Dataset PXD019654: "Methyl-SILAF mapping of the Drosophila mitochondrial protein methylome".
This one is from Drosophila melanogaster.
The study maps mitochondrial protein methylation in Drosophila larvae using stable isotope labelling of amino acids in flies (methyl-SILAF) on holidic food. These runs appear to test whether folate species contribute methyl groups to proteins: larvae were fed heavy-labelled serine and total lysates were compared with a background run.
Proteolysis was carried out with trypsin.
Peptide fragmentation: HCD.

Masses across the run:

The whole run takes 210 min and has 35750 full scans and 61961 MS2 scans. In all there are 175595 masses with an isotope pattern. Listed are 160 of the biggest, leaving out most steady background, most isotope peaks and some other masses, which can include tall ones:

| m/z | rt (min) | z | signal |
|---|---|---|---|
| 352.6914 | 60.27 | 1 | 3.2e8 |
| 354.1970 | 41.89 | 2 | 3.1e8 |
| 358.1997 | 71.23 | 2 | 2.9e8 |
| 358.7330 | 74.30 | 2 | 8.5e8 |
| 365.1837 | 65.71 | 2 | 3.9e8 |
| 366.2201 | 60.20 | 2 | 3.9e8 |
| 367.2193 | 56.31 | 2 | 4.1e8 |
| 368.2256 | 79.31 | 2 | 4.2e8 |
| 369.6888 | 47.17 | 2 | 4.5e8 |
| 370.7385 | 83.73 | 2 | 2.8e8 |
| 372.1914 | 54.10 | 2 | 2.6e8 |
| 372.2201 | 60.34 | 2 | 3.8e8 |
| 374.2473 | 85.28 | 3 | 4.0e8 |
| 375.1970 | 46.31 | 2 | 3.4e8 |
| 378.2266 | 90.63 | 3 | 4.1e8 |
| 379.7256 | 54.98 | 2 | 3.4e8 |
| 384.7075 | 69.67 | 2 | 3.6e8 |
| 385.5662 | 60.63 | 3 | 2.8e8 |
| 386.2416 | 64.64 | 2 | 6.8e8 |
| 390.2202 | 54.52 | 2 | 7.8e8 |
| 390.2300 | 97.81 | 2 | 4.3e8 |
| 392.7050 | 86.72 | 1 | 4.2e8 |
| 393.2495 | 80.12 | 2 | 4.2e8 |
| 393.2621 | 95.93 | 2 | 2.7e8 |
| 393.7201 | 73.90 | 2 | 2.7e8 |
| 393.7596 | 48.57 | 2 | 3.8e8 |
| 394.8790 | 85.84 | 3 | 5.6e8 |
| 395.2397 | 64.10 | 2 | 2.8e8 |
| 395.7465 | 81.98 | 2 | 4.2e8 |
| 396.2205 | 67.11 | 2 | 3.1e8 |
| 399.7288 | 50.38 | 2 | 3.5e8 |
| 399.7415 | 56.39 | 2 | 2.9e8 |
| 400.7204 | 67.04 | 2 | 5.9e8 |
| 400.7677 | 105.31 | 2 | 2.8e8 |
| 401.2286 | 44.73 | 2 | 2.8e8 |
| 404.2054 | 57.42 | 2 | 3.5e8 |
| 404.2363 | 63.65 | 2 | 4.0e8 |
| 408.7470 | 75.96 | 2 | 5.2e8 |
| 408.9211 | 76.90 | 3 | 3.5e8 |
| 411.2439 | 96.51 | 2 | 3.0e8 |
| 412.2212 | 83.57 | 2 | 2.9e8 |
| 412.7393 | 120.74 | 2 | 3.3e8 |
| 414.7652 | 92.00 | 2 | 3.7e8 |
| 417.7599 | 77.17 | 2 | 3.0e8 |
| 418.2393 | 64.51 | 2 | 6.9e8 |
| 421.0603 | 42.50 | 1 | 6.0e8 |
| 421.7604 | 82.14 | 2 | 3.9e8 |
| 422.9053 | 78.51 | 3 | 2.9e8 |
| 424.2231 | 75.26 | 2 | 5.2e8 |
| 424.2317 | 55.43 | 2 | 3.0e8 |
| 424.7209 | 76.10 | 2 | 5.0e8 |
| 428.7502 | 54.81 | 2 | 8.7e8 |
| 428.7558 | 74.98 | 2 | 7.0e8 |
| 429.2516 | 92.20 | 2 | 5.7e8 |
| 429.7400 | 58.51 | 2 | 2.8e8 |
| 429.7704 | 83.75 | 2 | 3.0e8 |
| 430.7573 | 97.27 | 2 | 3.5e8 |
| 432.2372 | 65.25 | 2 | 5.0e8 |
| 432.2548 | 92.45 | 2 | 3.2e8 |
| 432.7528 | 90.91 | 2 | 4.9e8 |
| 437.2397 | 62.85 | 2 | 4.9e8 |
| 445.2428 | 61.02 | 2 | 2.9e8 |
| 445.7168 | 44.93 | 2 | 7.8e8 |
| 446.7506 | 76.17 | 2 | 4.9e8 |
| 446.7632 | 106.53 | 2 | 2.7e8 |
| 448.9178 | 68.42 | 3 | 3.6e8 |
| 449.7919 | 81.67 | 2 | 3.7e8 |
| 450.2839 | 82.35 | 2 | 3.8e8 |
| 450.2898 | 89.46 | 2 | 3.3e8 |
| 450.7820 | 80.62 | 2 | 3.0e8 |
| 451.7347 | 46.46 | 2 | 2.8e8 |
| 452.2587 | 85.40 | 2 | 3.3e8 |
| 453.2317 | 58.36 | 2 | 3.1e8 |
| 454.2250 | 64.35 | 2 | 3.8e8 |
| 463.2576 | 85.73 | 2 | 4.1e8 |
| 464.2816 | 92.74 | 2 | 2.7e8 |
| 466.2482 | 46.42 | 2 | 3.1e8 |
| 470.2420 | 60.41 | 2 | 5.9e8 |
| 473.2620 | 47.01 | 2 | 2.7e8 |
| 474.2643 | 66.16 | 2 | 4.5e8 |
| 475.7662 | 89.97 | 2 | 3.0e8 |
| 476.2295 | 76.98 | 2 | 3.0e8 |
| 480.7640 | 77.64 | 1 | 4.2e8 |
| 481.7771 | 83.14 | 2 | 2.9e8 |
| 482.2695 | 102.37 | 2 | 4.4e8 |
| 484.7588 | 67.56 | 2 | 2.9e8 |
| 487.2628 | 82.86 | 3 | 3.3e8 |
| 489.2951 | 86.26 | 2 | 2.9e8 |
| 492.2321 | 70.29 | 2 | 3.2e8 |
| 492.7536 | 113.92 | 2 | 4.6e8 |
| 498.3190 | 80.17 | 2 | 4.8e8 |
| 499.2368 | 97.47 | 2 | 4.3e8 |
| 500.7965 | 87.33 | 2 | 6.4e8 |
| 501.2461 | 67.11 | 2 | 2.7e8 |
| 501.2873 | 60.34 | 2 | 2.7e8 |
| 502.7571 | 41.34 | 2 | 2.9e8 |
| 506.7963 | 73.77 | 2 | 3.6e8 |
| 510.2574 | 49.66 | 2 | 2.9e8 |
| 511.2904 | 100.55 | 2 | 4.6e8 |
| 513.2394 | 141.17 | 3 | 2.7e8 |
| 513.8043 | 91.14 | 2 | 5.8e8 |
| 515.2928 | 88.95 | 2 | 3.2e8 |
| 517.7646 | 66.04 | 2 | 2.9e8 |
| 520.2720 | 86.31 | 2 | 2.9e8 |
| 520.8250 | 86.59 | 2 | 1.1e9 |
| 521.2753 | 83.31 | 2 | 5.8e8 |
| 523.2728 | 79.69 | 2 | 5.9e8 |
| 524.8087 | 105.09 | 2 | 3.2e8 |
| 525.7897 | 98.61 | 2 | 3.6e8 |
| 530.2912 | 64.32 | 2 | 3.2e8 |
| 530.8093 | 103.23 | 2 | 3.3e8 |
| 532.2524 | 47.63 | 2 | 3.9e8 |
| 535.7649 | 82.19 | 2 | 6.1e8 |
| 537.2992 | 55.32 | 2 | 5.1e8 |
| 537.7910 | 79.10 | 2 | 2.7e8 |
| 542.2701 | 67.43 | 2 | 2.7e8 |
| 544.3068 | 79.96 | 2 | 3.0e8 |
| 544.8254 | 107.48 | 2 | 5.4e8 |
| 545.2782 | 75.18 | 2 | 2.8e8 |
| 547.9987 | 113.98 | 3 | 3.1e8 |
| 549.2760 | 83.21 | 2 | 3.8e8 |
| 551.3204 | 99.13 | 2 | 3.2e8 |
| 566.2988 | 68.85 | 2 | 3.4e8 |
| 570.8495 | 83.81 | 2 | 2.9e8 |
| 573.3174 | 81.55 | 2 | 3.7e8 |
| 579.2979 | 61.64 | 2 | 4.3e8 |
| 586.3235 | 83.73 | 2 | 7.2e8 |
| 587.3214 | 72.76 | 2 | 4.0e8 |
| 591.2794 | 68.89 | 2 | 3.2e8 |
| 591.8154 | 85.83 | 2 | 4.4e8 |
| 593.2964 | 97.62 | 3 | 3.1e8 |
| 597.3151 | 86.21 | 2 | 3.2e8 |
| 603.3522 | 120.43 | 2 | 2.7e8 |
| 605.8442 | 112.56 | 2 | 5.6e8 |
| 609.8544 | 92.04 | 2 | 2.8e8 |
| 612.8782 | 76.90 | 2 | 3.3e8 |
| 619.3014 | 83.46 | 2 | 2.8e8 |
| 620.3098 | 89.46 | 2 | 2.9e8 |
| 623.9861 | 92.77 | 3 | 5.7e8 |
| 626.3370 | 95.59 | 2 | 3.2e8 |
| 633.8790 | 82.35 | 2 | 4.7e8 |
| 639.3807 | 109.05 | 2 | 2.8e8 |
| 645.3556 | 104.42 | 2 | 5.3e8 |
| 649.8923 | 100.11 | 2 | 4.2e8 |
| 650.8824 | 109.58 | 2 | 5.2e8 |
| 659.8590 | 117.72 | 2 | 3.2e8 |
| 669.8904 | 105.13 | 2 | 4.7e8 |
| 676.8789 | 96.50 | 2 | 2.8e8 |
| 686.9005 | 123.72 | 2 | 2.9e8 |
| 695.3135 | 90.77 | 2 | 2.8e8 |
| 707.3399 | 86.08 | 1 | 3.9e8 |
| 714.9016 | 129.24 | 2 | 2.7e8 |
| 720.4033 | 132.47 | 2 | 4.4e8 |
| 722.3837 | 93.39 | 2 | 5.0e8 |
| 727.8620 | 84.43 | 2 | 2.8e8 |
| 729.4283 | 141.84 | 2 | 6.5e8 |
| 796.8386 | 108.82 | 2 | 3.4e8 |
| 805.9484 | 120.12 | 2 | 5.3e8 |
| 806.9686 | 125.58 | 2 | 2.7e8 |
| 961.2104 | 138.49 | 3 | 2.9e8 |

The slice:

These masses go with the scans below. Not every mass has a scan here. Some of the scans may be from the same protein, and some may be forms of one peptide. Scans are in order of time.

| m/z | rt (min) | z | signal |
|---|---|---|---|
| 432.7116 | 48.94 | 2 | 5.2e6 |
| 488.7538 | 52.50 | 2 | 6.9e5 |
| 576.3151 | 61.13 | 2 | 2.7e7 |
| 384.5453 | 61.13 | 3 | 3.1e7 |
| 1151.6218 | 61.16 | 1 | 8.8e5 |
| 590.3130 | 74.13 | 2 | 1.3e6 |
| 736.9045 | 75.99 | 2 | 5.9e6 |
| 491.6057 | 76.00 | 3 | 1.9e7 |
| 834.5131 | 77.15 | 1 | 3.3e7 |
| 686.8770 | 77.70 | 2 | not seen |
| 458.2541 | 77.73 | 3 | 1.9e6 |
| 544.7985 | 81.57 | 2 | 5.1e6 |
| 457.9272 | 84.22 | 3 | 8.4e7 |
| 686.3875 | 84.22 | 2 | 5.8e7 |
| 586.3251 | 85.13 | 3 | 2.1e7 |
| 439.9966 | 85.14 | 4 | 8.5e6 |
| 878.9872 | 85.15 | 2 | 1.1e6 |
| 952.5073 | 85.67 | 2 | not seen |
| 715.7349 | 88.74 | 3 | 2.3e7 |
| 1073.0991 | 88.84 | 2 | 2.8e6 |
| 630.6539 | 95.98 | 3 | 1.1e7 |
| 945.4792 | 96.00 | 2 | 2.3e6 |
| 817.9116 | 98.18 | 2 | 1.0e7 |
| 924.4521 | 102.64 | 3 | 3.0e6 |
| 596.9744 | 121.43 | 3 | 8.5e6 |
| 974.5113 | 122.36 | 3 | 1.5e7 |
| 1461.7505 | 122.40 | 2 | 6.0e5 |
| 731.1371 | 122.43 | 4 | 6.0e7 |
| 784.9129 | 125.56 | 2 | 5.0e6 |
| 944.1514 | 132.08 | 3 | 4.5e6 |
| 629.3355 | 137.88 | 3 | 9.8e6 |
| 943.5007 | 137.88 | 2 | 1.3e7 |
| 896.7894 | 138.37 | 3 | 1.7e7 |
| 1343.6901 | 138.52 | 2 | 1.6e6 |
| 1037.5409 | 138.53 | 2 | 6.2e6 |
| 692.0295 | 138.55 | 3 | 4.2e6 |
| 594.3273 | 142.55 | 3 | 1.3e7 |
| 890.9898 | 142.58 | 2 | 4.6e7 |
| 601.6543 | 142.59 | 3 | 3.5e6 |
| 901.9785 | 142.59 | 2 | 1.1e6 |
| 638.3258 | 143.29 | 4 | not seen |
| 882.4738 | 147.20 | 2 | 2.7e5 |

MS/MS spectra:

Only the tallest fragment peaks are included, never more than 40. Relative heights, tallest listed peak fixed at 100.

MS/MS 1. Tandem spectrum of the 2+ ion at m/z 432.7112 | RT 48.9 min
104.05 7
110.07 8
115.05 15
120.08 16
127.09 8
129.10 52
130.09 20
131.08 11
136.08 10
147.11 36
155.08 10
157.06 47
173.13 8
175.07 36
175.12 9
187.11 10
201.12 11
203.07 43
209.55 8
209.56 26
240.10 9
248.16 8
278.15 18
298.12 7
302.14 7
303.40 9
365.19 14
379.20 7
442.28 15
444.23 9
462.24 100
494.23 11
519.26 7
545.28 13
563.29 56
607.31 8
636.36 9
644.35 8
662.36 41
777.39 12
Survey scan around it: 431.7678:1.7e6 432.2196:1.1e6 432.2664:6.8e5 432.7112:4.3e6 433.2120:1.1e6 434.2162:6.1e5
Call: SDVTPSMK
Probability correct: 0.99
Annotation: 104.05 immonium M, 129.10 y1-H2O, 130.09 y1-NH3, 147.11 y1, 173.13 VT-CO internal, 175.07 a2, 201.12 VT internal, 203.07 b2, 278.15 y2, 302.14 b3, 365.19 y3, 444.23 y4-H2O, 462.24 y4, 545.28 y5-H2O, 563.29 y5, 644.35 y6-H2O, 662.36 y6, 777.39 y7

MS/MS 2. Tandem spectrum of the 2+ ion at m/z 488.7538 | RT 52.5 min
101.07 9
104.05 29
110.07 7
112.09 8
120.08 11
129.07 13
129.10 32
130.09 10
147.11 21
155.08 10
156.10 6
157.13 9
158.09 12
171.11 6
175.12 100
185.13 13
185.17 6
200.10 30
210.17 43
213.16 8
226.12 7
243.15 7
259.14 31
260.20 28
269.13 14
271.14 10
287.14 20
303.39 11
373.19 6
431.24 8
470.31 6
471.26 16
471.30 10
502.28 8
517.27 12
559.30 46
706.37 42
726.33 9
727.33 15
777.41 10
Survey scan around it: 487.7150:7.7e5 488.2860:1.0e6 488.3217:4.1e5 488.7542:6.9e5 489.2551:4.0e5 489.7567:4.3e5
Call: AGAAFGAAGQR
Probability correct: 0.99
Annotation: 101.07 a2, 112.09 immonium R-NH3, 120.08 immonium F, 129.07 b2, 158.09 y1-NH3, 175.12 y1, 200.10 b3, 243.15 a4, 271.14 b4, 431.24 y4, 502.28 y5, 559.30 y6, 706.37 y7, 777.41 y8

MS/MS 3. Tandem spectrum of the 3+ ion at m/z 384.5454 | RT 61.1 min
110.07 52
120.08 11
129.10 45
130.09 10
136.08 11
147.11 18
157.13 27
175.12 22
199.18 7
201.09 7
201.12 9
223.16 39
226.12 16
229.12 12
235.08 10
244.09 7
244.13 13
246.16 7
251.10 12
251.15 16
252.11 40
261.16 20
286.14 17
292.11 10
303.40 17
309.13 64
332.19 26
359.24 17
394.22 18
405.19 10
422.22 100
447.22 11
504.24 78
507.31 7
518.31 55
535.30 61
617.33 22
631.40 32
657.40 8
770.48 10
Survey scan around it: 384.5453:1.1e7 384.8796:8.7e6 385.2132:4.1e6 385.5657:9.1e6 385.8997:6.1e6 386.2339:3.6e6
Call: NHGIILGDANK
Probability correct: 0.99
Annotation: 110.07 immonium H, 129.10 y1-H2O, 130.09 y1-NH3, 147.11 y1, 235.08 b2-NH3, 244.09 GDA internal, 244.13 y2-NH3, 252.11 b2, 261.16 y2, 286.14 LGD internal, 292.11 b3-NH3, 309.13 b3, 332.19 y3, 394.22 a4, 405.19 b4-NH3, 422.22 b4, 447.22 y4, 504.24 y5, 507.31 a5, 535.30 b5, 617.33 y6

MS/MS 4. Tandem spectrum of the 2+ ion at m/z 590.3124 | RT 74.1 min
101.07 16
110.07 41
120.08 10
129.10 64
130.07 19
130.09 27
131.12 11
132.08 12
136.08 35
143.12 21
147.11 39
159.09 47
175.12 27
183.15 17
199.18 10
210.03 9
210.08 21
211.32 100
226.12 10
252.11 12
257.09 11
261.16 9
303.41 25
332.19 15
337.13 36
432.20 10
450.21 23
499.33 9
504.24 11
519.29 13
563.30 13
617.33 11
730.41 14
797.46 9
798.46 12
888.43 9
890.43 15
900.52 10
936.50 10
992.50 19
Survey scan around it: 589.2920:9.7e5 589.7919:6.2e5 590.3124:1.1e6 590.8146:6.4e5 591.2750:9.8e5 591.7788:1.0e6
Relative to scan 3, the neutral mass is about 28.00 Da heavier. Recurring here: scan 3's y1, y2, y3, y5 and y6. Moved by the same mass: scan 3's b3 to 337.13, b4 to 450.21, b5 to 563.30.
Call: [Formyl]-NHGIILGDANK
Probability correct: 0.90
Annotation: 110.07 immonium H, 129.10 y1-H2O, 130.09 y1-NH3, 147.11 y1, 252.11 a2, 261.16 y2, 332.19 y3, 337.13 b3, 432.20 b4-H2O, 450.21 b4, 504.24 y5, 519.29 y10 2+, 563.30 b5, 617.33 y6, 730.41 y7, 900.52 y9

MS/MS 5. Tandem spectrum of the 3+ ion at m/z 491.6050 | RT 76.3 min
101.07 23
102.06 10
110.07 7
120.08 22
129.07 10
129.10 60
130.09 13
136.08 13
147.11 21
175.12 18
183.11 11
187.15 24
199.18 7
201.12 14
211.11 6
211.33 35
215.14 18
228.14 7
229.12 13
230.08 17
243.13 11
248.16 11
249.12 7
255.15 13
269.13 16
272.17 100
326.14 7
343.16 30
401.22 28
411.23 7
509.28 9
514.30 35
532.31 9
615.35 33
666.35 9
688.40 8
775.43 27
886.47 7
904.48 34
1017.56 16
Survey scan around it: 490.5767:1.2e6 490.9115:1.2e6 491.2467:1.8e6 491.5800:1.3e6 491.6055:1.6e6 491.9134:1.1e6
Call: INDLIESGVKEGAK
Probability correct: 0.99
Annotation: 102.06 immonium E, 129.10 y1-H2O, 130.09 y1-NH3, 147.11 y1, 201.12 y2-NH3, 211.11 b2-NH3, 228.14 b2, 326.14 b3-NH3, 343.16 b3, 509.28 y10 2+, 514.30 y5-H2O, 532.31 y5, 688.40 y7, 775.43 y8, 886.47 y9-H2O, 904.48 y9, 1017.56 y10

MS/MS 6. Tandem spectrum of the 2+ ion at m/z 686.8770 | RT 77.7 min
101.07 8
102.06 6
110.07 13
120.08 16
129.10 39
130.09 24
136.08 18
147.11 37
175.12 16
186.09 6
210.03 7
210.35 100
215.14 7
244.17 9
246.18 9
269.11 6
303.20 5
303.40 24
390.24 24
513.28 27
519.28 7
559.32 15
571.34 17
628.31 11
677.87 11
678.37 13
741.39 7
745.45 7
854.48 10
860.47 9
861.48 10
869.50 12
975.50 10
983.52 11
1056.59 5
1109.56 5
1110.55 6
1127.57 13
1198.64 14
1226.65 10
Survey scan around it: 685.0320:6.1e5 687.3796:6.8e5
Call: QRIN[Deamidated]DLIESGVK
Probability correct: 0.98
Annotation: 101.07 a1, 102.06 immonium E, 129.10 y1-H2O, 130.09 y1-NH3, 147.11 y1, 246.18 y2, 303.20 y3, 390.24 y4, 513.28 b4, 519.28 y5, 628.31 b5, 677.87 parent-H2O 2+, 678.37 parent-NH3 2+, 741.39 b6, 745.45 y7, 854.48 b7, 860.47 y8, 861.48 y8 iso1, 975.50 y9, 983.52 b8, 1109.56 b10-H2O, 1110.55 b10-NH3, 1127.57 b10, 1198.64 a11, 1226.65 b11

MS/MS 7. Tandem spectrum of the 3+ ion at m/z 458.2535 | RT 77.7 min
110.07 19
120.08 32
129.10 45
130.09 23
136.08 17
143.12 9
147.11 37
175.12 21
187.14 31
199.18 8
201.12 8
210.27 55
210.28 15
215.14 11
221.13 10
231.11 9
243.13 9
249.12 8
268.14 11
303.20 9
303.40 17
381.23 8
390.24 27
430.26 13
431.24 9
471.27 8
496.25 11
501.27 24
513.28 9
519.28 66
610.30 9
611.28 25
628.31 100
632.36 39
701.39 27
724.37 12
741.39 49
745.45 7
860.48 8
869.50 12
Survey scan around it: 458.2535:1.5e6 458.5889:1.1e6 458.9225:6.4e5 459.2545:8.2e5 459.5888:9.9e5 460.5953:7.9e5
Same neutral mass as scan 6, at another charge and at about the same time. Recurring here: that scan's b5, b6, y1, y3, y4, y5, y7 and y8.
Call: QRIN[Deamidated]DLIESGVK
Probability correct: 0.95
Annotation: 129.10 y1-H2O, 130.09 y1-NH3, 147.11 y1, 215.14 IE-CO internal, 243.13 IE internal, 268.14 b2-NH3, 303.20 y3, 381.23 b3-NH3, 390.24 y4, 496.25 b4-NH3, 501.27 y5-H2O, 513.28 b4, 519.28 y5, 610.30 b5-H2O, 611.28 b5-NH3, 628.31 b5, 632.36 y6, 724.37 b6-NH3, 741.39 b6, 745.45 y7, 860.48 y8

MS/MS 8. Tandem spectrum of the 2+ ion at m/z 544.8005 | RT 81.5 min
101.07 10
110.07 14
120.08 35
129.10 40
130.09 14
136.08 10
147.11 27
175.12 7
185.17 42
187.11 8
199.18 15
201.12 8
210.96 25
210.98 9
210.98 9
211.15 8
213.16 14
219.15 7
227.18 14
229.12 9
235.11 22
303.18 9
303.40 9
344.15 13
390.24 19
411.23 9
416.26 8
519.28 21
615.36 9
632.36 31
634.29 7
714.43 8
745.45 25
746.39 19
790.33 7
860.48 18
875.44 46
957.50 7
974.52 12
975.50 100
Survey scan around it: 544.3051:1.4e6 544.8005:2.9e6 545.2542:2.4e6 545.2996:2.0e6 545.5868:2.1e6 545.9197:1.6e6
Compared with scan 7, this peptide measures about 284.15 Da lighter. Recurring here: scan 7's y1, y4, y5, y6, y7 and y8. Shifted by that mass: scan 7's b5 to 344.15 (b3 here).
Call: IN[Deamidated]DLIESGVK
Probability correct: 0.98
Annotation: 129.10 y1-H2O, 130.09 y1-NH3, 147.11 y1, 199.18 LI-CO internal, 201.12 a2, 227.18 LI internal, 229.12 b2, 344.15 b3, 390.24 y4, 519.28 y5, 632.36 y6, 745.45 y7, 860.48 y8, 957.50 y9-H2O, 975.50 y9

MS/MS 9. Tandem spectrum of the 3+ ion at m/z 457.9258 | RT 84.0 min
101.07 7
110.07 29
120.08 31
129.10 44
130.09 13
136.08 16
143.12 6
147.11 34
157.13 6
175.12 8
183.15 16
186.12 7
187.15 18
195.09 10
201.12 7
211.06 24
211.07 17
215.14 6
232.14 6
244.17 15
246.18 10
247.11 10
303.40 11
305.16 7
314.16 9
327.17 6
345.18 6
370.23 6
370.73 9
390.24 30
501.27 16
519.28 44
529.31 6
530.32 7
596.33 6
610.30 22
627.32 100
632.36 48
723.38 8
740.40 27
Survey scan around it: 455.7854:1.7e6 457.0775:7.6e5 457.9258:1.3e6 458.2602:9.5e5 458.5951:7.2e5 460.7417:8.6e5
Against scan 7, the neutral mass is about 0.98 Da lighter. Recurring here: scan 7's y1, y4, y5 and y6. Shifted by that mass: scan 7's b5 to 627.32, b6 to 740.40.
Call: QRINDLIESGVK
Probability correct: 0.99
Annotation: 101.07 a1, 129.10 y1-H2O, 130.09 y1-NH3, 147.11 y1, 246.18 y2, 305.16 b5-H2O 2+, 314.16 b5 2+, 390.24 y4, 501.27 y5-H2O, 519.28 y5, 610.30 b5-NH3, 627.32 b5, 632.36 y6, 723.38 b6-NH3, 740.40 b6

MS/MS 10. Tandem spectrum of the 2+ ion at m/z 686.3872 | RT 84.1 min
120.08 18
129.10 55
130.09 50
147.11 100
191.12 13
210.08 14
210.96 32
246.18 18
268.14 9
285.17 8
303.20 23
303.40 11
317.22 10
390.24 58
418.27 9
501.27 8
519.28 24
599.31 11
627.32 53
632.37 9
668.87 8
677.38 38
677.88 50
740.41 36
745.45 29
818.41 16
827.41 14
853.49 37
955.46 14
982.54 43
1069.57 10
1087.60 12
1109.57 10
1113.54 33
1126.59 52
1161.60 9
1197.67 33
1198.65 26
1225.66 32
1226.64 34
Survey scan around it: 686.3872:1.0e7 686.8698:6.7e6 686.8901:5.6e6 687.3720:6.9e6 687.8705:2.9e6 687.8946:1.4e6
Same neutral mass as scan 9, at another charge and at about the same time. Recurring here: scan 9's b5, b6, y1, y2, y4, y5 and y6.
Call: QRINDLIESGVK
Probability correct: 0.99
Annotation: 129.10 y1-H2O, 130.09 y1-NH3, 147.11 y1, 246.18 y2, 268.14 b2-NH3, 285.17 b2, 303.20 y3, 390.24 y4, 501.27 y5-H2O, 519.28 y5, 627.32 b5, 632.37 y6, 677.38 parent-H2O 2+, 677.88 parent-NH3 2+, 740.41 b6, 745.45 y7, 853.49 b7, 982.54 b8, 1069.57 b9, 1087.60 y10, 1109.57 b10-NH3, 1126.59 b10, 1197.67 a11, 1225.66 b11

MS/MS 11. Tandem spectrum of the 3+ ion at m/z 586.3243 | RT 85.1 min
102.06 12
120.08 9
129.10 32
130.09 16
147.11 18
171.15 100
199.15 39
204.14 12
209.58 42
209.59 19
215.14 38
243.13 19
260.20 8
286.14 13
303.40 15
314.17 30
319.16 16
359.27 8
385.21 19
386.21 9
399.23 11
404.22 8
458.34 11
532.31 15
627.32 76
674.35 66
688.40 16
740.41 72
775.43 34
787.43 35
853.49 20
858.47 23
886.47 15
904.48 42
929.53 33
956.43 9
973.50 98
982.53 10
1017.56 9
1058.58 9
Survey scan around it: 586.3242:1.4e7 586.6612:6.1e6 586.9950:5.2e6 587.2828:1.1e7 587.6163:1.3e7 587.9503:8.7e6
Compared with scan 5, this peptide measures about 284.16 Da heavier. The peaks in common include scan 5's y1, y5, y7, y8, y9 and y10. Shifted by that mass: scan 5's b3 to 627.32 (b5 here).
Call: QRINDLIESGVKEGAK
Probability correct: 0.99
Annotation: 102.06 immonium E, 129.10 y1-H2O, 130.09 y1-NH3, 147.11 y1, 386.21 y4-H2O, 404.22 y4, 532.31 y5, 627.32 b5, 688.40 y7, 740.41 b6, 775.43 y8, 853.49 b7, 886.47 y9-H2O, 904.48 y9, 982.53 b8, 1017.56 y10

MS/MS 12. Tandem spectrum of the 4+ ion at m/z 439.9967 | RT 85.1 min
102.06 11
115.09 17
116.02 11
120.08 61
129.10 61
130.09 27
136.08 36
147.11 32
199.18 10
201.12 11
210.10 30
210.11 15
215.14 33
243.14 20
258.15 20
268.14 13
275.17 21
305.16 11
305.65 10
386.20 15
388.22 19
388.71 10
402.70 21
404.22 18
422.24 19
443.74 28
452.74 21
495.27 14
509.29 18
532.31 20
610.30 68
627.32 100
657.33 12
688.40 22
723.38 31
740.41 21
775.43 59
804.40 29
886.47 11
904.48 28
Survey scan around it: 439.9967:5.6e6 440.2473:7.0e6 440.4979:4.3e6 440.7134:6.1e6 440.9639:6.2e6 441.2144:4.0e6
The same neutral mass as scan 11, in a different charge state and at about the same time. Recurring here: that scan's b5, b6, y1, y4, y5, y7, y8 and y9.
Call: QRINDLIESGVKEGAK
Probability correct: 0.99
Annotation: 102.06 immonium E, 129.10 y1-H2O, 130.09 y1-NH3, 147.11 y1, 201.12 y2-NH3, 215.14 IE-CO internal, 243.14 IE internal, 258.15 y3-NH3, 268.14 b2-NH3, 275.17 y3, 305.16 b5-H2O 2+, 305.65 b5-NH3 2+, 386.20 y4-H2O, 388.22 y8 2+, 404.22 y4, 443.74 y9-H2O 2+, 452.74 y9 2+, 495.27 b4-NH3, 509.29 y10 2+, 532.31 y5, 610.30 b5-NH3, 627.32 b5, 688.40 y7, 723.38 b6-NH3, 740.41 b6, 775.43 y8, 886.47 y9-H2O, 904.48 y9

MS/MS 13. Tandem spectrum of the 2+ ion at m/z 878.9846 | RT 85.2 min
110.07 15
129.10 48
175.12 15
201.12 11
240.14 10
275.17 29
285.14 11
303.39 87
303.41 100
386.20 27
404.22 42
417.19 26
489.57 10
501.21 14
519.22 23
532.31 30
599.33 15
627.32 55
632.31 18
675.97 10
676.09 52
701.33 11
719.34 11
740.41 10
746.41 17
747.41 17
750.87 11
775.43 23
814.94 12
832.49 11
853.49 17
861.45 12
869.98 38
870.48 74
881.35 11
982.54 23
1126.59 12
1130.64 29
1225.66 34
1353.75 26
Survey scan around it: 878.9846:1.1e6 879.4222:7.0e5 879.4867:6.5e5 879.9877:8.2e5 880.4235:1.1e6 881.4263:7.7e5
The same neutral mass as scan 12, in a different charge state and at about the same time. The peaks in common include scan 12's b5, b6, y3, y4, y5 and y8.
Call: QRINDLIESGVKEGAK
Probability correct: 0.99
Annotation: 129.10 y1-H2O, 201.12 y2-NH3, 275.17 y3, 386.20 y4-H2O, 404.22 y4, 532.31 y5, 599.33 a5, 627.32 b5, 740.41 b6, 775.43 y8, 853.49 b7, 869.98 parent-H2O 2+, 870.48 parent-NH3 2+, 982.54 b8, 1126.59 b10, 1130.64 y11, 1225.66 b11, 1353.75 b12

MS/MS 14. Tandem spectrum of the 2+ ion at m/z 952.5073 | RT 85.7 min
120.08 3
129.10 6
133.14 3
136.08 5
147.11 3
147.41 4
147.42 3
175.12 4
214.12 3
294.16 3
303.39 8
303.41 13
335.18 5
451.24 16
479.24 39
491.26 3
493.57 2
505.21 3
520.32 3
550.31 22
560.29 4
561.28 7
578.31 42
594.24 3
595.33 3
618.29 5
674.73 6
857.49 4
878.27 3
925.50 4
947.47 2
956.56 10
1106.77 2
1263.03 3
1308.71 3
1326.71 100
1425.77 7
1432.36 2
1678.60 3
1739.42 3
Call: VNAGHVPGTDVGPVISAASR
Probability correct: 0.90
Annotation: 175.12 y1, 214.12 b2, 294.16 GHV internal, 451.24 a5, 479.24 b5, 491.26 y5, 550.31 a6, 560.29 b6-H2O, 561.28 b6-NH3, 578.31 b6, 857.49 y9, 956.56 y10, 1308.71 y14-H2O, 1326.71 y14, 1425.77 y15

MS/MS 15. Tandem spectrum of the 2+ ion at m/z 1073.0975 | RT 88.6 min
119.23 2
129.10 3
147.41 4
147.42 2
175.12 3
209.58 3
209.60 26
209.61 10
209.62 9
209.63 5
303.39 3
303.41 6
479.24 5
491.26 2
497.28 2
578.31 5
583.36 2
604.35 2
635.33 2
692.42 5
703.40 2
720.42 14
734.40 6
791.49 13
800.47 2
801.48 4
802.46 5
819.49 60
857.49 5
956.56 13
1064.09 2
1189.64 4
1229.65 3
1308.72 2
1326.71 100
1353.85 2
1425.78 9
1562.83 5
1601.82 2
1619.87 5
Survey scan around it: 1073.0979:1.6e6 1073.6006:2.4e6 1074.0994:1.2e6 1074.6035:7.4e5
Against scan 14, this peptide measures about 241.18 Da heavier. Recurring here: scan 14's y1, y5, y9, y10, y14 and y15. Shifted by that mass: that scan's b5 to 720.42 (b7 here), b6 to 819.49 (b8 here).
Call: LKVNAGHVPGTDVGPVISAASR
Probability correct: 0.99
Annotation: 175.12 y1, 491.26 y5, 578.31 y12-NH3 2+, 583.36 b6, 604.35 y6, 692.42 a7, 720.42 b7, 791.49 a8, 800.47 y8, 801.48 b8-H2O, 802.46 b8-NH3, 819.49 b8, 857.49 y9, 956.56 y10, 1064.09 parent-H2O 2+, 1189.64 b12, 1229.65 y13, 1326.71 y14, 1425.78 y15, 1562.83 y16, 1619.87 y17

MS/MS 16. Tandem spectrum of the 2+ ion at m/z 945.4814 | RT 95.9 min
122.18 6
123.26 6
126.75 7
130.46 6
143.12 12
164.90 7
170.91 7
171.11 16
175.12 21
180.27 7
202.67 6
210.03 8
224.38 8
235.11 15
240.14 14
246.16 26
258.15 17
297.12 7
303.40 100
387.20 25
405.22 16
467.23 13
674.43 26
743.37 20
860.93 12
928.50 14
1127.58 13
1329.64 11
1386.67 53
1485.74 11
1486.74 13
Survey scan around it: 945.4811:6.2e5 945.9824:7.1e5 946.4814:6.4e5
Call: AVSFVGSDQAGKYIYER
Probability correct: 0.99
Annotation: 143.12 a2, 171.11 b2, 175.12 y1, 235.11 SF internal, 240.14 b3-H2O, 258.15 b3, 387.20 b4-H2O, 405.22 b4, 467.23 y3, 743.37 y5, 928.50 y7, 1127.58 y9, 1329.64 y11, 1386.67 y12, 1485.74 y13, 1486.74 y13 iso1

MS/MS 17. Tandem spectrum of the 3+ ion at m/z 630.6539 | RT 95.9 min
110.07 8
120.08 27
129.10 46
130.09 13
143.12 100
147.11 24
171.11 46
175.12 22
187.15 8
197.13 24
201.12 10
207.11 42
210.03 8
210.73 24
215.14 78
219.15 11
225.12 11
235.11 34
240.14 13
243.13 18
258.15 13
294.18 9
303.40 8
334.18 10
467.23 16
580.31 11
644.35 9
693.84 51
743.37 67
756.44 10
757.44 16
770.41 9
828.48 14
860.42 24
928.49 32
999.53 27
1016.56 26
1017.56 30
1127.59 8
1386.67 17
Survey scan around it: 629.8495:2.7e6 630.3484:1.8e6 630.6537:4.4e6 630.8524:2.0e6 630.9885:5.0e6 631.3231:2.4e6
Same neutral mass as scan 16, at another charge and at about the same time. The peaks in common include scan 16's b2, b3, y1, y3, y5, y7, y9 and y12.
Call: AVSFVGSDQAGKYIYER
Probability correct: 0.99
Annotation: 120.08 immonium F, 143.12 a2, 171.11 b2, 175.12 y1, 207.11 SF-CO internal, 235.11 SF internal, 240.14 b3-H2O, 258.15 b3, 334.18 VSF internal, 467.23 y3, 580.31 y4, 693.84 y12 2+, 743.37 y5, 860.42 y15 2+, 928.49 y7, 999.53 y8, 1127.59 y9, 1386.67 y12

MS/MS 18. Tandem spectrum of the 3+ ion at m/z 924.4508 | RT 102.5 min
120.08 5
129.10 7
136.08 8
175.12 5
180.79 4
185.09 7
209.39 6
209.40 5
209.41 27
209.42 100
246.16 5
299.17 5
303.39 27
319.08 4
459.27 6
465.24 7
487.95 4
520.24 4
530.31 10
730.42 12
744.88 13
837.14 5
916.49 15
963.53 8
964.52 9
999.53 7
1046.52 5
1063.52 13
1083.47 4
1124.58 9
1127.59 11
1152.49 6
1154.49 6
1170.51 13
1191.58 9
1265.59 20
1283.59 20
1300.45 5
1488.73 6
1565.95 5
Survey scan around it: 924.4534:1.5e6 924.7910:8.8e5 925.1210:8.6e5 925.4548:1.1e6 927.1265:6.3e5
Call: GLQVVEHC[Carbamidomethyl]C[Carbamidomethyl]SIPSLQM[Oxidation]GETVANVAR
Probability correct: 0.99
Annotation: 175.12 y1, 246.16 y2, 299.17 b3, 459.27 y4, 530.31 y5, 730.42 y7, 744.88 y14 2+, 916.49 y9, 999.53 y10-CH4SO, 1063.52 y10, 1083.47 b9, 1127.59 y11-CH4SO, 1152.49 b10-H2O, 1170.51 b10, 1191.58 y11, 1265.59 b11-H2O, 1283.59 b11

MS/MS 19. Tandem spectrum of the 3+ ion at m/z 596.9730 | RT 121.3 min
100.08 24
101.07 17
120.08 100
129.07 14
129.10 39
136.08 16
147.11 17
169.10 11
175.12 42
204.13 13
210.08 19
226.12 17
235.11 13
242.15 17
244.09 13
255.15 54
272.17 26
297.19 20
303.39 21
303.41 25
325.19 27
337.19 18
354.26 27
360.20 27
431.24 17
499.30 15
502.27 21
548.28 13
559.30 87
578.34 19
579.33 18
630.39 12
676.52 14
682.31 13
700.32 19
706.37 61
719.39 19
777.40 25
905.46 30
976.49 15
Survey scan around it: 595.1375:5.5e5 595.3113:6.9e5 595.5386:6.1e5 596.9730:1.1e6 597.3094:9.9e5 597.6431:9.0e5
Against scan 2, the neutral mass is about 812.40 Da heavier. Shared peaks include that scan's y1, y4, y5, y6, y7 and y8.
Call: ENTLNQLAGAAFGAAGQR
Probability correct: 0.99
Annotation: 101.07 immonium Q, 120.08 immonium F, 129.07 AG internal, 175.12 y1, 242.15 QL internal, 244.09 b2, 360.20 y3, 431.24 y4, 502.27 y5, 559.30 y6, 682.31 b6-H2O, 700.32 b6, 706.37 y7, 777.40 y8, 905.46 y10, 976.49 y11

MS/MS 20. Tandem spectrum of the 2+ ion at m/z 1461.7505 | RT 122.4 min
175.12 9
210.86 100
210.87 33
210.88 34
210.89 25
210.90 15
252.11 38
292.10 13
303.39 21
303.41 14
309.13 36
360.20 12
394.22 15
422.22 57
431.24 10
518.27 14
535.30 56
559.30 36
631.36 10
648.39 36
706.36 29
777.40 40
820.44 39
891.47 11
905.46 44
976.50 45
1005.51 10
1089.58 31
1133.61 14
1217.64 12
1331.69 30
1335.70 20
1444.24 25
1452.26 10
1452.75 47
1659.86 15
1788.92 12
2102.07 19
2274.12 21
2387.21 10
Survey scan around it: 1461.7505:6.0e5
Call: NHGIILGDANKENTLNQLAGAAFGAAGQR via the M+1 peak
Probability correct: 0.90
Annotation: 175.12 y1, 252.11 b2, 292.10 b3-NH3, 309.13 b3, 360.20 y3, 394.22 a4, 422.22 b4, 431.24 y4, 518.27 b5-NH3, 535.30 b5, 559.30 y6, 631.36 b6-NH3, 648.39 b6, 706.36 y7, 777.40 y8, 820.44 b8, 891.47 b9, 905.46 y10, 976.50 y11, 1005.51 b10, 1089.58 y12, 1133.61 b11, 1217.64 y13, 1331.69 y14, 1335.70 y27 2+, 1452.26 parent-H2O 2+, 1452.75 parent-NH3 2+, 1659.86 y17, 1788.92 y18, 2102.07 y21, 2274.12 y23, 2387.21 y24

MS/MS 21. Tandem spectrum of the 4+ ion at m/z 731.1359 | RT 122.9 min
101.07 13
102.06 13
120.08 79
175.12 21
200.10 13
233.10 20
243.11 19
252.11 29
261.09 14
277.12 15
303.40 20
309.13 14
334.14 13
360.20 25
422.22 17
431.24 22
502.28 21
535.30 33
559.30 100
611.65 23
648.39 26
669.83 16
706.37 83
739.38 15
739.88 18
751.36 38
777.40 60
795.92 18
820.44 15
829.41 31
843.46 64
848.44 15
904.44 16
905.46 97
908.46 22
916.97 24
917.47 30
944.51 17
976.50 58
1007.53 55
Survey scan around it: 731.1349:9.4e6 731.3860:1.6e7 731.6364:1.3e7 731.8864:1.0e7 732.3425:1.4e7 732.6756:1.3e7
Relative to scan 19, this peptide measures about 1132.62 Da heavier. Recurring here: that scan's y3, y4, y5, y6, y7, y8, y10 and y11.
Call: NHGIILGDANKENTLNQLAGAAFGAAGQR
Probability correct: 0.99
Annotation: 101.07 immonium Q, 102.06 immonium E, 120.08 immonium F, 175.12 y1, 200.10 AGA internal, 243.11 NQ internal, 252.11 b2, 309.13 b3, 360.20 y3, 422.22 b4, 431.24 y4, 502.28 y5, 535.30 b5, 559.30 y6, 611.65 b17 3+, 648.39 b6, 706.37 y7, 739.38 b14 2+, 739.88 b14 2+ iso1, 777.40 y8, 795.92 b15 2+, 820.44 b8, 848.44 y9, 905.46 y10, 908.46 b17-NH3 2+, 916.97 b17 2+, 917.47 b17 2+ iso1, 976.50 y11

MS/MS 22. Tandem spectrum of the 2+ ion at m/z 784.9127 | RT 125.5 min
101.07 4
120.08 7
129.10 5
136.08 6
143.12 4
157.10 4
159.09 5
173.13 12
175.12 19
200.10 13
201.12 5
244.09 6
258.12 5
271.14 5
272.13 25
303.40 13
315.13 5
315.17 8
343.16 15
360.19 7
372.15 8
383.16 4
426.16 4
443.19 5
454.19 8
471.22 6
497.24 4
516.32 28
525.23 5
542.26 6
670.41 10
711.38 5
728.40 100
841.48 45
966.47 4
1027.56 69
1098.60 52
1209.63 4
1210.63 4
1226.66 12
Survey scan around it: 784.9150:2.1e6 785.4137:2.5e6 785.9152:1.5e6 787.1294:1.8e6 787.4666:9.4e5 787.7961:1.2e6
Call: VGDAQAWIPDLVER
Probability correct: 0.99
Annotation: 101.07 immonium Q, 129.10 a2, 157.10 b2, 159.09 immonium W, 175.12 y1, 200.10 AQ internal, 244.09 GDA internal, 258.12 AW internal, 271.14 AQA internal, 272.13 b3, 315.13 DAQ internal, 315.17 a4, 343.16 b4, 372.15 GDAQ internal, 454.19 b5-NH3, 471.22 b5, 516.32 y4, 525.23 b6-NH3, 542.26 b6, 711.38 y6-NH3, 728.40 y6, 841.48 y7, 1027.56 y8, 1098.60 y9, 1209.63 y10-NH3, 1210.63 y10-NH3 iso1, 1226.66 y10

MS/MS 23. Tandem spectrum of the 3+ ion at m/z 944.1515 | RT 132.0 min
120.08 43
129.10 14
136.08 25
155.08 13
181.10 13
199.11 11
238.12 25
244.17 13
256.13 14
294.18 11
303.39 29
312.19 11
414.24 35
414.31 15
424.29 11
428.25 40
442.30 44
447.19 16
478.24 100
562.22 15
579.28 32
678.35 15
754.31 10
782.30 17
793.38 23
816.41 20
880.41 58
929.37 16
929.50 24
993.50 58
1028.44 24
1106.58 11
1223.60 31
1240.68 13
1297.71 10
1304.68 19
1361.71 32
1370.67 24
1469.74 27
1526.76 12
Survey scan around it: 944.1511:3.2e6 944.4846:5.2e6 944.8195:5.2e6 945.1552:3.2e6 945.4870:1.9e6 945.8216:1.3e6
Call: KITVPGYEDGYFVGPTILSDVTPSM[Oxidation]K
Probability correct: 0.90
Annotation: 120.08 immonium F, 129.10 y1-H2O, 136.08 immonium Y, 155.08 PG internal, 181.10 PT-H2O internal, 199.11 PT internal, 238.12 GPT-H2O internal, 256.13 GPT internal, 294.18 PTI-H2O internal, 312.19 PTI internal, 414.24 y4-CH4SO, 414.31 a4, 424.29 b4-H2O, 442.30 b4, 447.19 PGYE internal, 478.24 y4, 562.22 PGYED internal, 579.28 y5, 678.35 y6, 793.38 y7, 816.41 y8-CH4SO, 880.41 y8, 929.50 y9-CH4SO, 993.50 y9, 1106.58 y10, 1223.60 b11, 1240.68 y12-CH4SO, 1297.71 y13-CH4SO, 1304.68 y12, 1361.71 y13, 1370.67 b12, 1469.74 b13, 1526.76 b14

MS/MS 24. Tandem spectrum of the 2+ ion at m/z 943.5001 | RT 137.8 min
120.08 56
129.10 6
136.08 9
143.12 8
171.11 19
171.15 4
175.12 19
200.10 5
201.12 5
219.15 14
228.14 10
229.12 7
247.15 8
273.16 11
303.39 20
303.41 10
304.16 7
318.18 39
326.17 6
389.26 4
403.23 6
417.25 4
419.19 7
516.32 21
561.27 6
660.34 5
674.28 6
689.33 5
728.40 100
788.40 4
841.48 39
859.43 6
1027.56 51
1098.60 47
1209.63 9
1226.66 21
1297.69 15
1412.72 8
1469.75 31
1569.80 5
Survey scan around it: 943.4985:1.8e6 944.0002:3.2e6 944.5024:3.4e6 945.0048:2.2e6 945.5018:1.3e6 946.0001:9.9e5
Compared with scan 22, the neutral mass is about 317.17 Da heavier. Shared peaks include scan 22's y1, y4, y6, y7, y8, y9 and y10. Shifted by that mass: that scan's b4 to 660.34 (b7 here), b5 to 788.40 (b8 here), b6 to 859.43 (b9 here).
Call: AVFVGDAQAWIPDLVER
Probability correct: 0.99
Annotation: 120.08 immonium F, 143.12 a2, 171.11 b2, 175.12 y1, 200.10 AQ internal, 201.12 DL-CO internal, 219.15 VF-CO internal, 229.12 DL internal, 247.15 VF internal, 304.16 y2, 318.18 b3, 326.17 IPD internal, 389.26 a4, 403.23 y3, 417.25 b4, 419.19 FVGD internal, 516.32 y4, 660.34 b7, 728.40 y6, 788.40 b8, 841.48 y7, 859.43 b9, 1027.56 y8, 1098.60 y9, 1209.63 y10-NH3, 1226.66 y10, 1297.69 y11, 1412.72 y12, 1469.75 y13

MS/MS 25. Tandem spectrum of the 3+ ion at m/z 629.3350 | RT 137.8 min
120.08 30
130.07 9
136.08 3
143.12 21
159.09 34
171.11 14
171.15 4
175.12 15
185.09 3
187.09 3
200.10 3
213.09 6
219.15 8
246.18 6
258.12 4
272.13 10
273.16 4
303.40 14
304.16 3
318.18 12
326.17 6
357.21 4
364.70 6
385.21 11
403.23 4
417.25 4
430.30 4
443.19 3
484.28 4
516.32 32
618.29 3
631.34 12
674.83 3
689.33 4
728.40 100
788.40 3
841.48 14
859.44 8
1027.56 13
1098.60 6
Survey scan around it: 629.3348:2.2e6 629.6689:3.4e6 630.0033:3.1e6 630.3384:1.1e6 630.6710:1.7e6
The same neutral mass as scan 24, at another charge and at about the same time. Recurring here: scan 24's y1, y2, y3, y4, y6, y7, y8 and y9.
Call: AVFVGDAQAWIPDLVER
Probability correct: 0.99
Annotation: 120.08 immonium F, 143.12 a2, 159.09 immonium W, 171.11 b2, 175.12 y1, 185.09 PD-CO internal, 200.10 AQ internal, 213.09 PD internal, 258.12 AW internal, 272.13 VGD internal, 304.16 y2, 318.18 b3, 326.17 IPD internal, 364.70 y6 2+, 403.23 y3, 417.25 b4, 516.32 y4, 631.34 y5, 728.40 y6, 788.40 b8, 841.48 y7, 859.44 b9, 1027.56 y8, 1098.60 y9

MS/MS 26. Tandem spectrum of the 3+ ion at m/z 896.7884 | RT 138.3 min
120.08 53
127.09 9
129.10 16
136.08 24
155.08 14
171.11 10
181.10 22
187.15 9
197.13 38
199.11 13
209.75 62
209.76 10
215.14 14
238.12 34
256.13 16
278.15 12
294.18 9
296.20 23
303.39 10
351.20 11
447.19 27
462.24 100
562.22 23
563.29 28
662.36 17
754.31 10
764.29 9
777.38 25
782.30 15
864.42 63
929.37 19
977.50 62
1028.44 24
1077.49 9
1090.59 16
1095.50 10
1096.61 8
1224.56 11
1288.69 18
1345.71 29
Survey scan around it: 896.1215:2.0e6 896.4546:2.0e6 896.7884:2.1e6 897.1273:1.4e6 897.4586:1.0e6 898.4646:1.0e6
Call: ITVPGYEDGYFVGPTILSDVTPSMK via the M+2 peak
Probability correct: 0.99
Annotation: 120.08 immonium F, 127.09 PG-CO internal, 129.10 y1-H2O, 136.08 immonium Y, 155.08 PG internal, 171.11 PT-CO internal, 181.10 PT-H2O internal, 187.15 a2, 197.13 b2-H2O, 199.11 PT internal, 215.14 b2, 238.12 GPT-H2O internal, 256.13 GPT internal, 278.15 y2, 296.20 b3-H2O, 447.19 PGYE internal, 462.24 y4, 562.22 PGYED internal, 563.29 y5, 662.36 y6, 777.38 y7, 864.42 y8, 977.50 y9, 1077.49 b10-H2O, 1090.59 y10, 1095.50 b10, 1224.56 b11-H2O, 1288.69 y12, 1345.71 y13

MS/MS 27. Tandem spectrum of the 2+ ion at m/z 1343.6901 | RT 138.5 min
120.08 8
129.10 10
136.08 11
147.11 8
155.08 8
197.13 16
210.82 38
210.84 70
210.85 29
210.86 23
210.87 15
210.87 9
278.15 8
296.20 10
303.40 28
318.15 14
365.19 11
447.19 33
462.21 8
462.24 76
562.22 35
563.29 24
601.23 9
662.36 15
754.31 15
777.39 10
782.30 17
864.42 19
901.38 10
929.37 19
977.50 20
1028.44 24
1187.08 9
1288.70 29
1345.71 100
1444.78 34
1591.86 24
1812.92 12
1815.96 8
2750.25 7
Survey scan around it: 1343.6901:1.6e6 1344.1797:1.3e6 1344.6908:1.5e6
Against scan 1, the neutral mass is about 1821.96 Da heavier. Shared peaks include that scan's y1, y2, y3, y4, y5, y6 and y7.
Call: ITVPGYEDGYFVGPTILSDVTPSMK
Probability correct: 0.90
Annotation: 120.08 immonium F, 129.10 y1-H2O, 136.08 immonium Y, 147.11 y1, 155.08 PG internal, 197.13 b2-H2O, 278.15 y2, 296.20 b3-H2O, 318.15 PGY internal, 365.19 y3, 447.19 PGYE internal, 462.24 y4, 562.22 PGYED internal, 563.29 y5, 662.36 y6, 777.39 y7, 864.42 y8, 977.50 y9, 1187.08 y22 2+, 1288.70 y12, 1345.71 y13, 1444.78 y14, 1591.86 y15

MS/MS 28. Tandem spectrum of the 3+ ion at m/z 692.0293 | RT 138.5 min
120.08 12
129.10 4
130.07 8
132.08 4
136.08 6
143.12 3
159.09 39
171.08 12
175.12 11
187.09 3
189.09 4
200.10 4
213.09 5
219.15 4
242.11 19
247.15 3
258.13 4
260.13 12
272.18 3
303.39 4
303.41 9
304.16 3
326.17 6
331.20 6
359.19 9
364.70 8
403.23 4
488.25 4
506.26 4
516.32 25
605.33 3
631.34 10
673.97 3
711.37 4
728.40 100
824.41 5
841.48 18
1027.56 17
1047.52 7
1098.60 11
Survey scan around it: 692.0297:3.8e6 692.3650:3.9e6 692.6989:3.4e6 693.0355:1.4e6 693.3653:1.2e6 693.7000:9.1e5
Against scan 24, the neutral mass is about 188.08 Da heavier. Recurring here: scan 24's y1, y2, y3, y4, y6, y7, y8 and y9. Moved by the same mass: scan 24's b2 to 359.19 (b4 here), b3 to 506.26 (b5 here), b4 to 605.33 (b6 here), b9 to 1047.52 (b11 here).
Call: STAVFVGDAQAWIPDLVER
Probability correct: 0.99
Annotation: 120.08 immonium F, 159.09 immonium W, 171.08 b2-H2O, 175.12 y1, 189.09 b2, 200.10 AQ internal, 213.09 PD internal, 219.15 VF-CO internal, 242.11 b3-H2O, 247.15 VF internal, 258.13 AW internal, 260.13 b3, 304.16 y2, 326.17 IPD internal, 331.20 a4, 359.19 b4, 364.70 y6 2+, 403.23 y3, 488.25 b5-H2O, 506.26 b5, 516.32 y4, 605.33 b6, 631.34 y5, 711.37 y6-NH3, 728.40 y6, 841.48 y7, 1027.56 y8, 1047.52 b11, 1098.60 y9

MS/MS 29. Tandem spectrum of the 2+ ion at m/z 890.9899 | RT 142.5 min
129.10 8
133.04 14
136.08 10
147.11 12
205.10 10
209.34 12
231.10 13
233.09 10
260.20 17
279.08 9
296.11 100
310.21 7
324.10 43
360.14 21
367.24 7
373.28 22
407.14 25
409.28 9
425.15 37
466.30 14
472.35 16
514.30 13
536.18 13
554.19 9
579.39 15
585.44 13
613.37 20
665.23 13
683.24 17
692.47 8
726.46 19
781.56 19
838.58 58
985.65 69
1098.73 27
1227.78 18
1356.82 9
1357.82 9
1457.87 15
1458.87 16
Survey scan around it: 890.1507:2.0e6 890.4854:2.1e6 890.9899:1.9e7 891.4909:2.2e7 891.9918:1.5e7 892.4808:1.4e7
Call: C[Carbamidomethyl]YTEEIFGPVLVILK
Probability correct: 0.99
Annotation: 129.10 y1-H2O, 133.04 a1, 136.08 immonium Y, 147.11 y1, 205.10 FG internal, 231.10 TE internal, 260.20 y2, 296.11 a2, 310.21 PVL internal, 324.10 b2, 360.14 TEE internal, 367.24 GPVL internal, 373.28 y3, 407.14 b3-H2O, 409.28 PVLV internal, 425.15 b3, 472.35 y4, 536.18 b4-H2O, 554.19 b4, 585.44 y5, 665.23 b5-H2O, 683.24 b5, 781.56 y7, 838.58 y8, 985.65 y9, 1098.73 y10, 1227.78 y11, 1356.82 y12, 1357.82 y12 iso1, 1457.87 y13, 1458.87 y13 iso1

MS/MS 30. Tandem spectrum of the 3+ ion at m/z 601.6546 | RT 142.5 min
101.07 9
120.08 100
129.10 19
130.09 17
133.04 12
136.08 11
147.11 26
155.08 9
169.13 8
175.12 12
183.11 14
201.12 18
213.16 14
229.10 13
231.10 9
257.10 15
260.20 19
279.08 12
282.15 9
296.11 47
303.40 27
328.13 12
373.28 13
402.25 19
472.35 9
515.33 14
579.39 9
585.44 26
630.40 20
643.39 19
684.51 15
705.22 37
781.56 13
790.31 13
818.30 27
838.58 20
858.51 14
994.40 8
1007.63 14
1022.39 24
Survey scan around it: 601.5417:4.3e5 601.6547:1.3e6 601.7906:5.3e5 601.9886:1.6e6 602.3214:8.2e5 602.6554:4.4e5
Against scan 29, the neutral mass is about 21.98 Da heavier. Recurring here: that scan's y1, y2, y3, y4, y5, y7 and y8. Moved by the same mass: that scan's b5 to 705.22.
Call: C[Carbamidomethyl]YTEEIFGPVLVILK + a sodium ion in place of a proton (+21.982 Da) (site open)
Probability correct: 0.90
Annotation: 120.08 immonium F, 129.10 y1-H2O, 130.09 y1-NH3, 133.04 a1, 136.08 immonium Y, 147.11 y1, 155.08 GP internal, 213.16 VL internal, 231.10 TE internal, 260.20 y2, 296.11 a2, 373.28 y3, 472.35 y4, 585.44 y5, 684.51 y6, 705.22 b5, 781.56 y7, 790.31 a6, 818.30 b6, 838.58 y8, 994.40 a8, 1022.39 b8

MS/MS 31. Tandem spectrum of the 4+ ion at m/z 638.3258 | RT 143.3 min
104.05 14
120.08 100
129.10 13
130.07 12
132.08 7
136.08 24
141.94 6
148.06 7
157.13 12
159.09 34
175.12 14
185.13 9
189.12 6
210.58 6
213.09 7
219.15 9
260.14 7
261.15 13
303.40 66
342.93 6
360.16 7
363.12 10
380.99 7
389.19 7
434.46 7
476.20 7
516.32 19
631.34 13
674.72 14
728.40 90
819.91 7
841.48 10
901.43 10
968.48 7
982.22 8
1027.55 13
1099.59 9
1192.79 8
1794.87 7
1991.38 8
Call: C[Carbamidomethyl]MALSTAVFVGDAQAWIPDLVER via the M+1 peak
Probability correct: 0.90
Annotation: 104.05 immonium M, 120.08 immonium F, 157.13 AL-CO internal, 159.09 immonium W, 175.12 y1, 185.13 AL internal, 213.09 PD internal, 363.12 b3, 476.20 b4, 516.32 y4, 631.34 y5, 728.40 y6, 841.48 y7, 1027.55 y8

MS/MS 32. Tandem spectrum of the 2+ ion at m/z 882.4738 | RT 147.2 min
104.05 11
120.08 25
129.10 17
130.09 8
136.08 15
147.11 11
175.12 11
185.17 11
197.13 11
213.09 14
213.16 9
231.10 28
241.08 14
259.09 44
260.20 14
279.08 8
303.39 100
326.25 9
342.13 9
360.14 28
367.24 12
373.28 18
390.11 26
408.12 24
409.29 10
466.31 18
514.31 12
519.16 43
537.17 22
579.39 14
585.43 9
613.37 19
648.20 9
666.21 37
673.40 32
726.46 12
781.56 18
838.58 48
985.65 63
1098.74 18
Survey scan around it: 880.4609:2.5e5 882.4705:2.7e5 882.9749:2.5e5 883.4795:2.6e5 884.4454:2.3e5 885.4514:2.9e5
Compared with scan 29, the neutral mass is about 17.03 Da lighter. Recurring here: that scan's y1, y2, y3, y5, y7, y8, y9 and y10. Moved by the same mass: scan 29's b3 to 408.12, b4 to 537.17, b5 to 666.21.
Call: C[Pyro-carbamidomethyl]YTEEIFGPVLVILK
Probability correct: 0.70
Annotation: 120.08 immonium F, 129.10 y1-H2O, 130.09 y1-NH3, 136.08 immonium Y, 147.11 y1, 185.17 VL-CO internal, 197.13 PV internal, 213.09 TE-H2O internal, 213.16 VL internal, 231.10 TE internal, 241.08 EE-H2O internal, 259.09 EE internal, 260.20 y2, 279.08 a2, 326.25 LVI internal, 342.13 TEE-H2O internal, 360.14 TEE internal, 367.24 GPVL internal, 373.28 y3, 390.11 b3-H2O, 408.12 b3, 409.29 PVLV internal, 519.16 b4-H2O, 537.17 b4, 585.43 y5, 648.20 b5-H2O, 666.21 b5, 781.56 y7, 838.58 y8, 985.65 y9, 1098.74 y10

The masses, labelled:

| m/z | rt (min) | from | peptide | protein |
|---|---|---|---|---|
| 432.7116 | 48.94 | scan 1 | SDVTPSMK | CG17896 |
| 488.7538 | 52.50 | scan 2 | AGAAFGAAGQR | CG17896 |
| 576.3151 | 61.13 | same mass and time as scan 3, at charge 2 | NHGIILGDANK | CG17896 |
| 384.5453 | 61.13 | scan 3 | NHGIILGDANK | CG17896 |
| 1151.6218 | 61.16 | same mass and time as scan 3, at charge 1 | NHGIILGDANK | CG17896 |
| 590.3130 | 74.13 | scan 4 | [Formyl]-NHGIILGDANK | CG17896 |
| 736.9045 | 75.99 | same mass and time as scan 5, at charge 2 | INDLIESGVKEGAK | CG17896 |
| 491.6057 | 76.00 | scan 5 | INDLIESGVKEGAK | CG17896 |
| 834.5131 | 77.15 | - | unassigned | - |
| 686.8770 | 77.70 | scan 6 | QRIN[Deamidated]DLIESGVK | CG17896 |
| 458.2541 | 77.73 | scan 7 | QRIN[Deamidated]DLIESGVK | CG17896 |
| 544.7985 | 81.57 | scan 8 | IN[Deamidated]DLIESGVK | CG17896 |
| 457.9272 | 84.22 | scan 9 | QRINDLIESGVK | CG17896 |
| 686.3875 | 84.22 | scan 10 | QRINDLIESGVK | CG17896 |
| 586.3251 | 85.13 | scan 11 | QRINDLIESGVKEGAK | CG17896 |
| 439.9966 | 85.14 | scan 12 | QRINDLIESGVKEGAK | CG17896 |
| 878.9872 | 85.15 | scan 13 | QRINDLIESGVKEGAK | CG17896 |
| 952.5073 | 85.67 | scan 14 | VNAGHVPGTDVGPVISAASR | CG17896 |
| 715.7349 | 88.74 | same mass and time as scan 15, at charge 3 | LKVNAGHVPGTDVGPVISAASR | CG17896 |
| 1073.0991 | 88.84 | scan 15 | LKVNAGHVPGTDVGPVISAASR | CG17896 |
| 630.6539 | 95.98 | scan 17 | AVSFVGSDQAGKYIYER | CG17896 |
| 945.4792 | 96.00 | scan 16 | AVSFVGSDQAGKYIYER | CG17896 |
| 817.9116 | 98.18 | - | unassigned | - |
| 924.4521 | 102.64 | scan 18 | GLQVVEHC[Carbamidomethyl]C[Carbamidomethyl]SIPSLQM[Oxidation]GETVANVAR | CG17896 |
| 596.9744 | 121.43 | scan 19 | ENTLNQLAGAAFGAAGQR | CG17896 |
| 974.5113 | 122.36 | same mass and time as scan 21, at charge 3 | NHGIILGDANKENTLNQLAGAAFGAAGQR | CG17896 |
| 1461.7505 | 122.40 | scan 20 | NHGIILGDANKENTLNQLAGAAFGAAGQR via the M+1 peak | CG17896 |
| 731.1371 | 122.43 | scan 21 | NHGIILGDANKENTLNQLAGAAFGAAGQR | CG17896 |
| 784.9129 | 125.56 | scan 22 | VGDAQAWIPDLVER | CG17896 |
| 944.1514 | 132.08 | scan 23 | KITVPGYEDGYFVGPTILSDVTPSM[Oxidation]K | CG17896 |
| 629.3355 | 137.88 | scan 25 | AVFVGDAQAWIPDLVER | CG17896 |
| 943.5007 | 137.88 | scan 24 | AVFVGDAQAWIPDLVER | CG17896 |
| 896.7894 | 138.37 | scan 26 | ITVPGYEDGYFVGPTILSDVTPSMK via the M+2 peak | CG17896 |
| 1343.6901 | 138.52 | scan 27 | ITVPGYEDGYFVGPTILSDVTPSMK | CG17896 |
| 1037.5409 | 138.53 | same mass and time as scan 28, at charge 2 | STAVFVGDAQAWIPDLVER | CG17896 |
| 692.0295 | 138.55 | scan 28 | STAVFVGDAQAWIPDLVER | CG17896 |
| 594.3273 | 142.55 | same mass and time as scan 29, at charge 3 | C[Carbamidomethyl]YTEEIFGPVLVILK | CG17896 |
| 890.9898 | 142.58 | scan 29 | C[Carbamidomethyl]YTEEIFGPVLVILK | CG17896 |
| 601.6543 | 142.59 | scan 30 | C[Carbamidomethyl]YTEEIFGPVLVILK with a sodium ion in place of a proton (+21.982 Da) (unlocalised) | CG17896 |
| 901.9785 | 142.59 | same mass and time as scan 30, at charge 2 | C[Carbamidomethyl]YTEEIFGPVLVILK, carrying a sodium ion in place of a proton (+21.982 Da) at an undetermined site | CG17896 |
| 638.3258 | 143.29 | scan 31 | C[Carbamidomethyl]MALSTAVFVGDAQAWIPDLVER via the M+1 peak | CG17896 |
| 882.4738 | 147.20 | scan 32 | C[Pyro-carbamidomethyl]YTEEIFGPVLVILK (uncertain) | CG17896, if the peptide is right |

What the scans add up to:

- Scans 1, 2, 3, 4, 5, 6, 7, 8, 9, 10, 11, 12, 13, 14, 15, 16, 17, 18, 19, 20, 21, 22, 23, 24, 25, 26, 27, 28, 29, 30 and 31: 20 peptides of Probable methylmalonate-semialdehyde/malonate-semialdehyde dehydrogenase [acylating], mitochondrial (CG17896, Q7KW39). These scans cover residues 127-151, 242-258, 274-325, 329-366 and 373-413 of its 520 residues. Scan 32 may belong here too.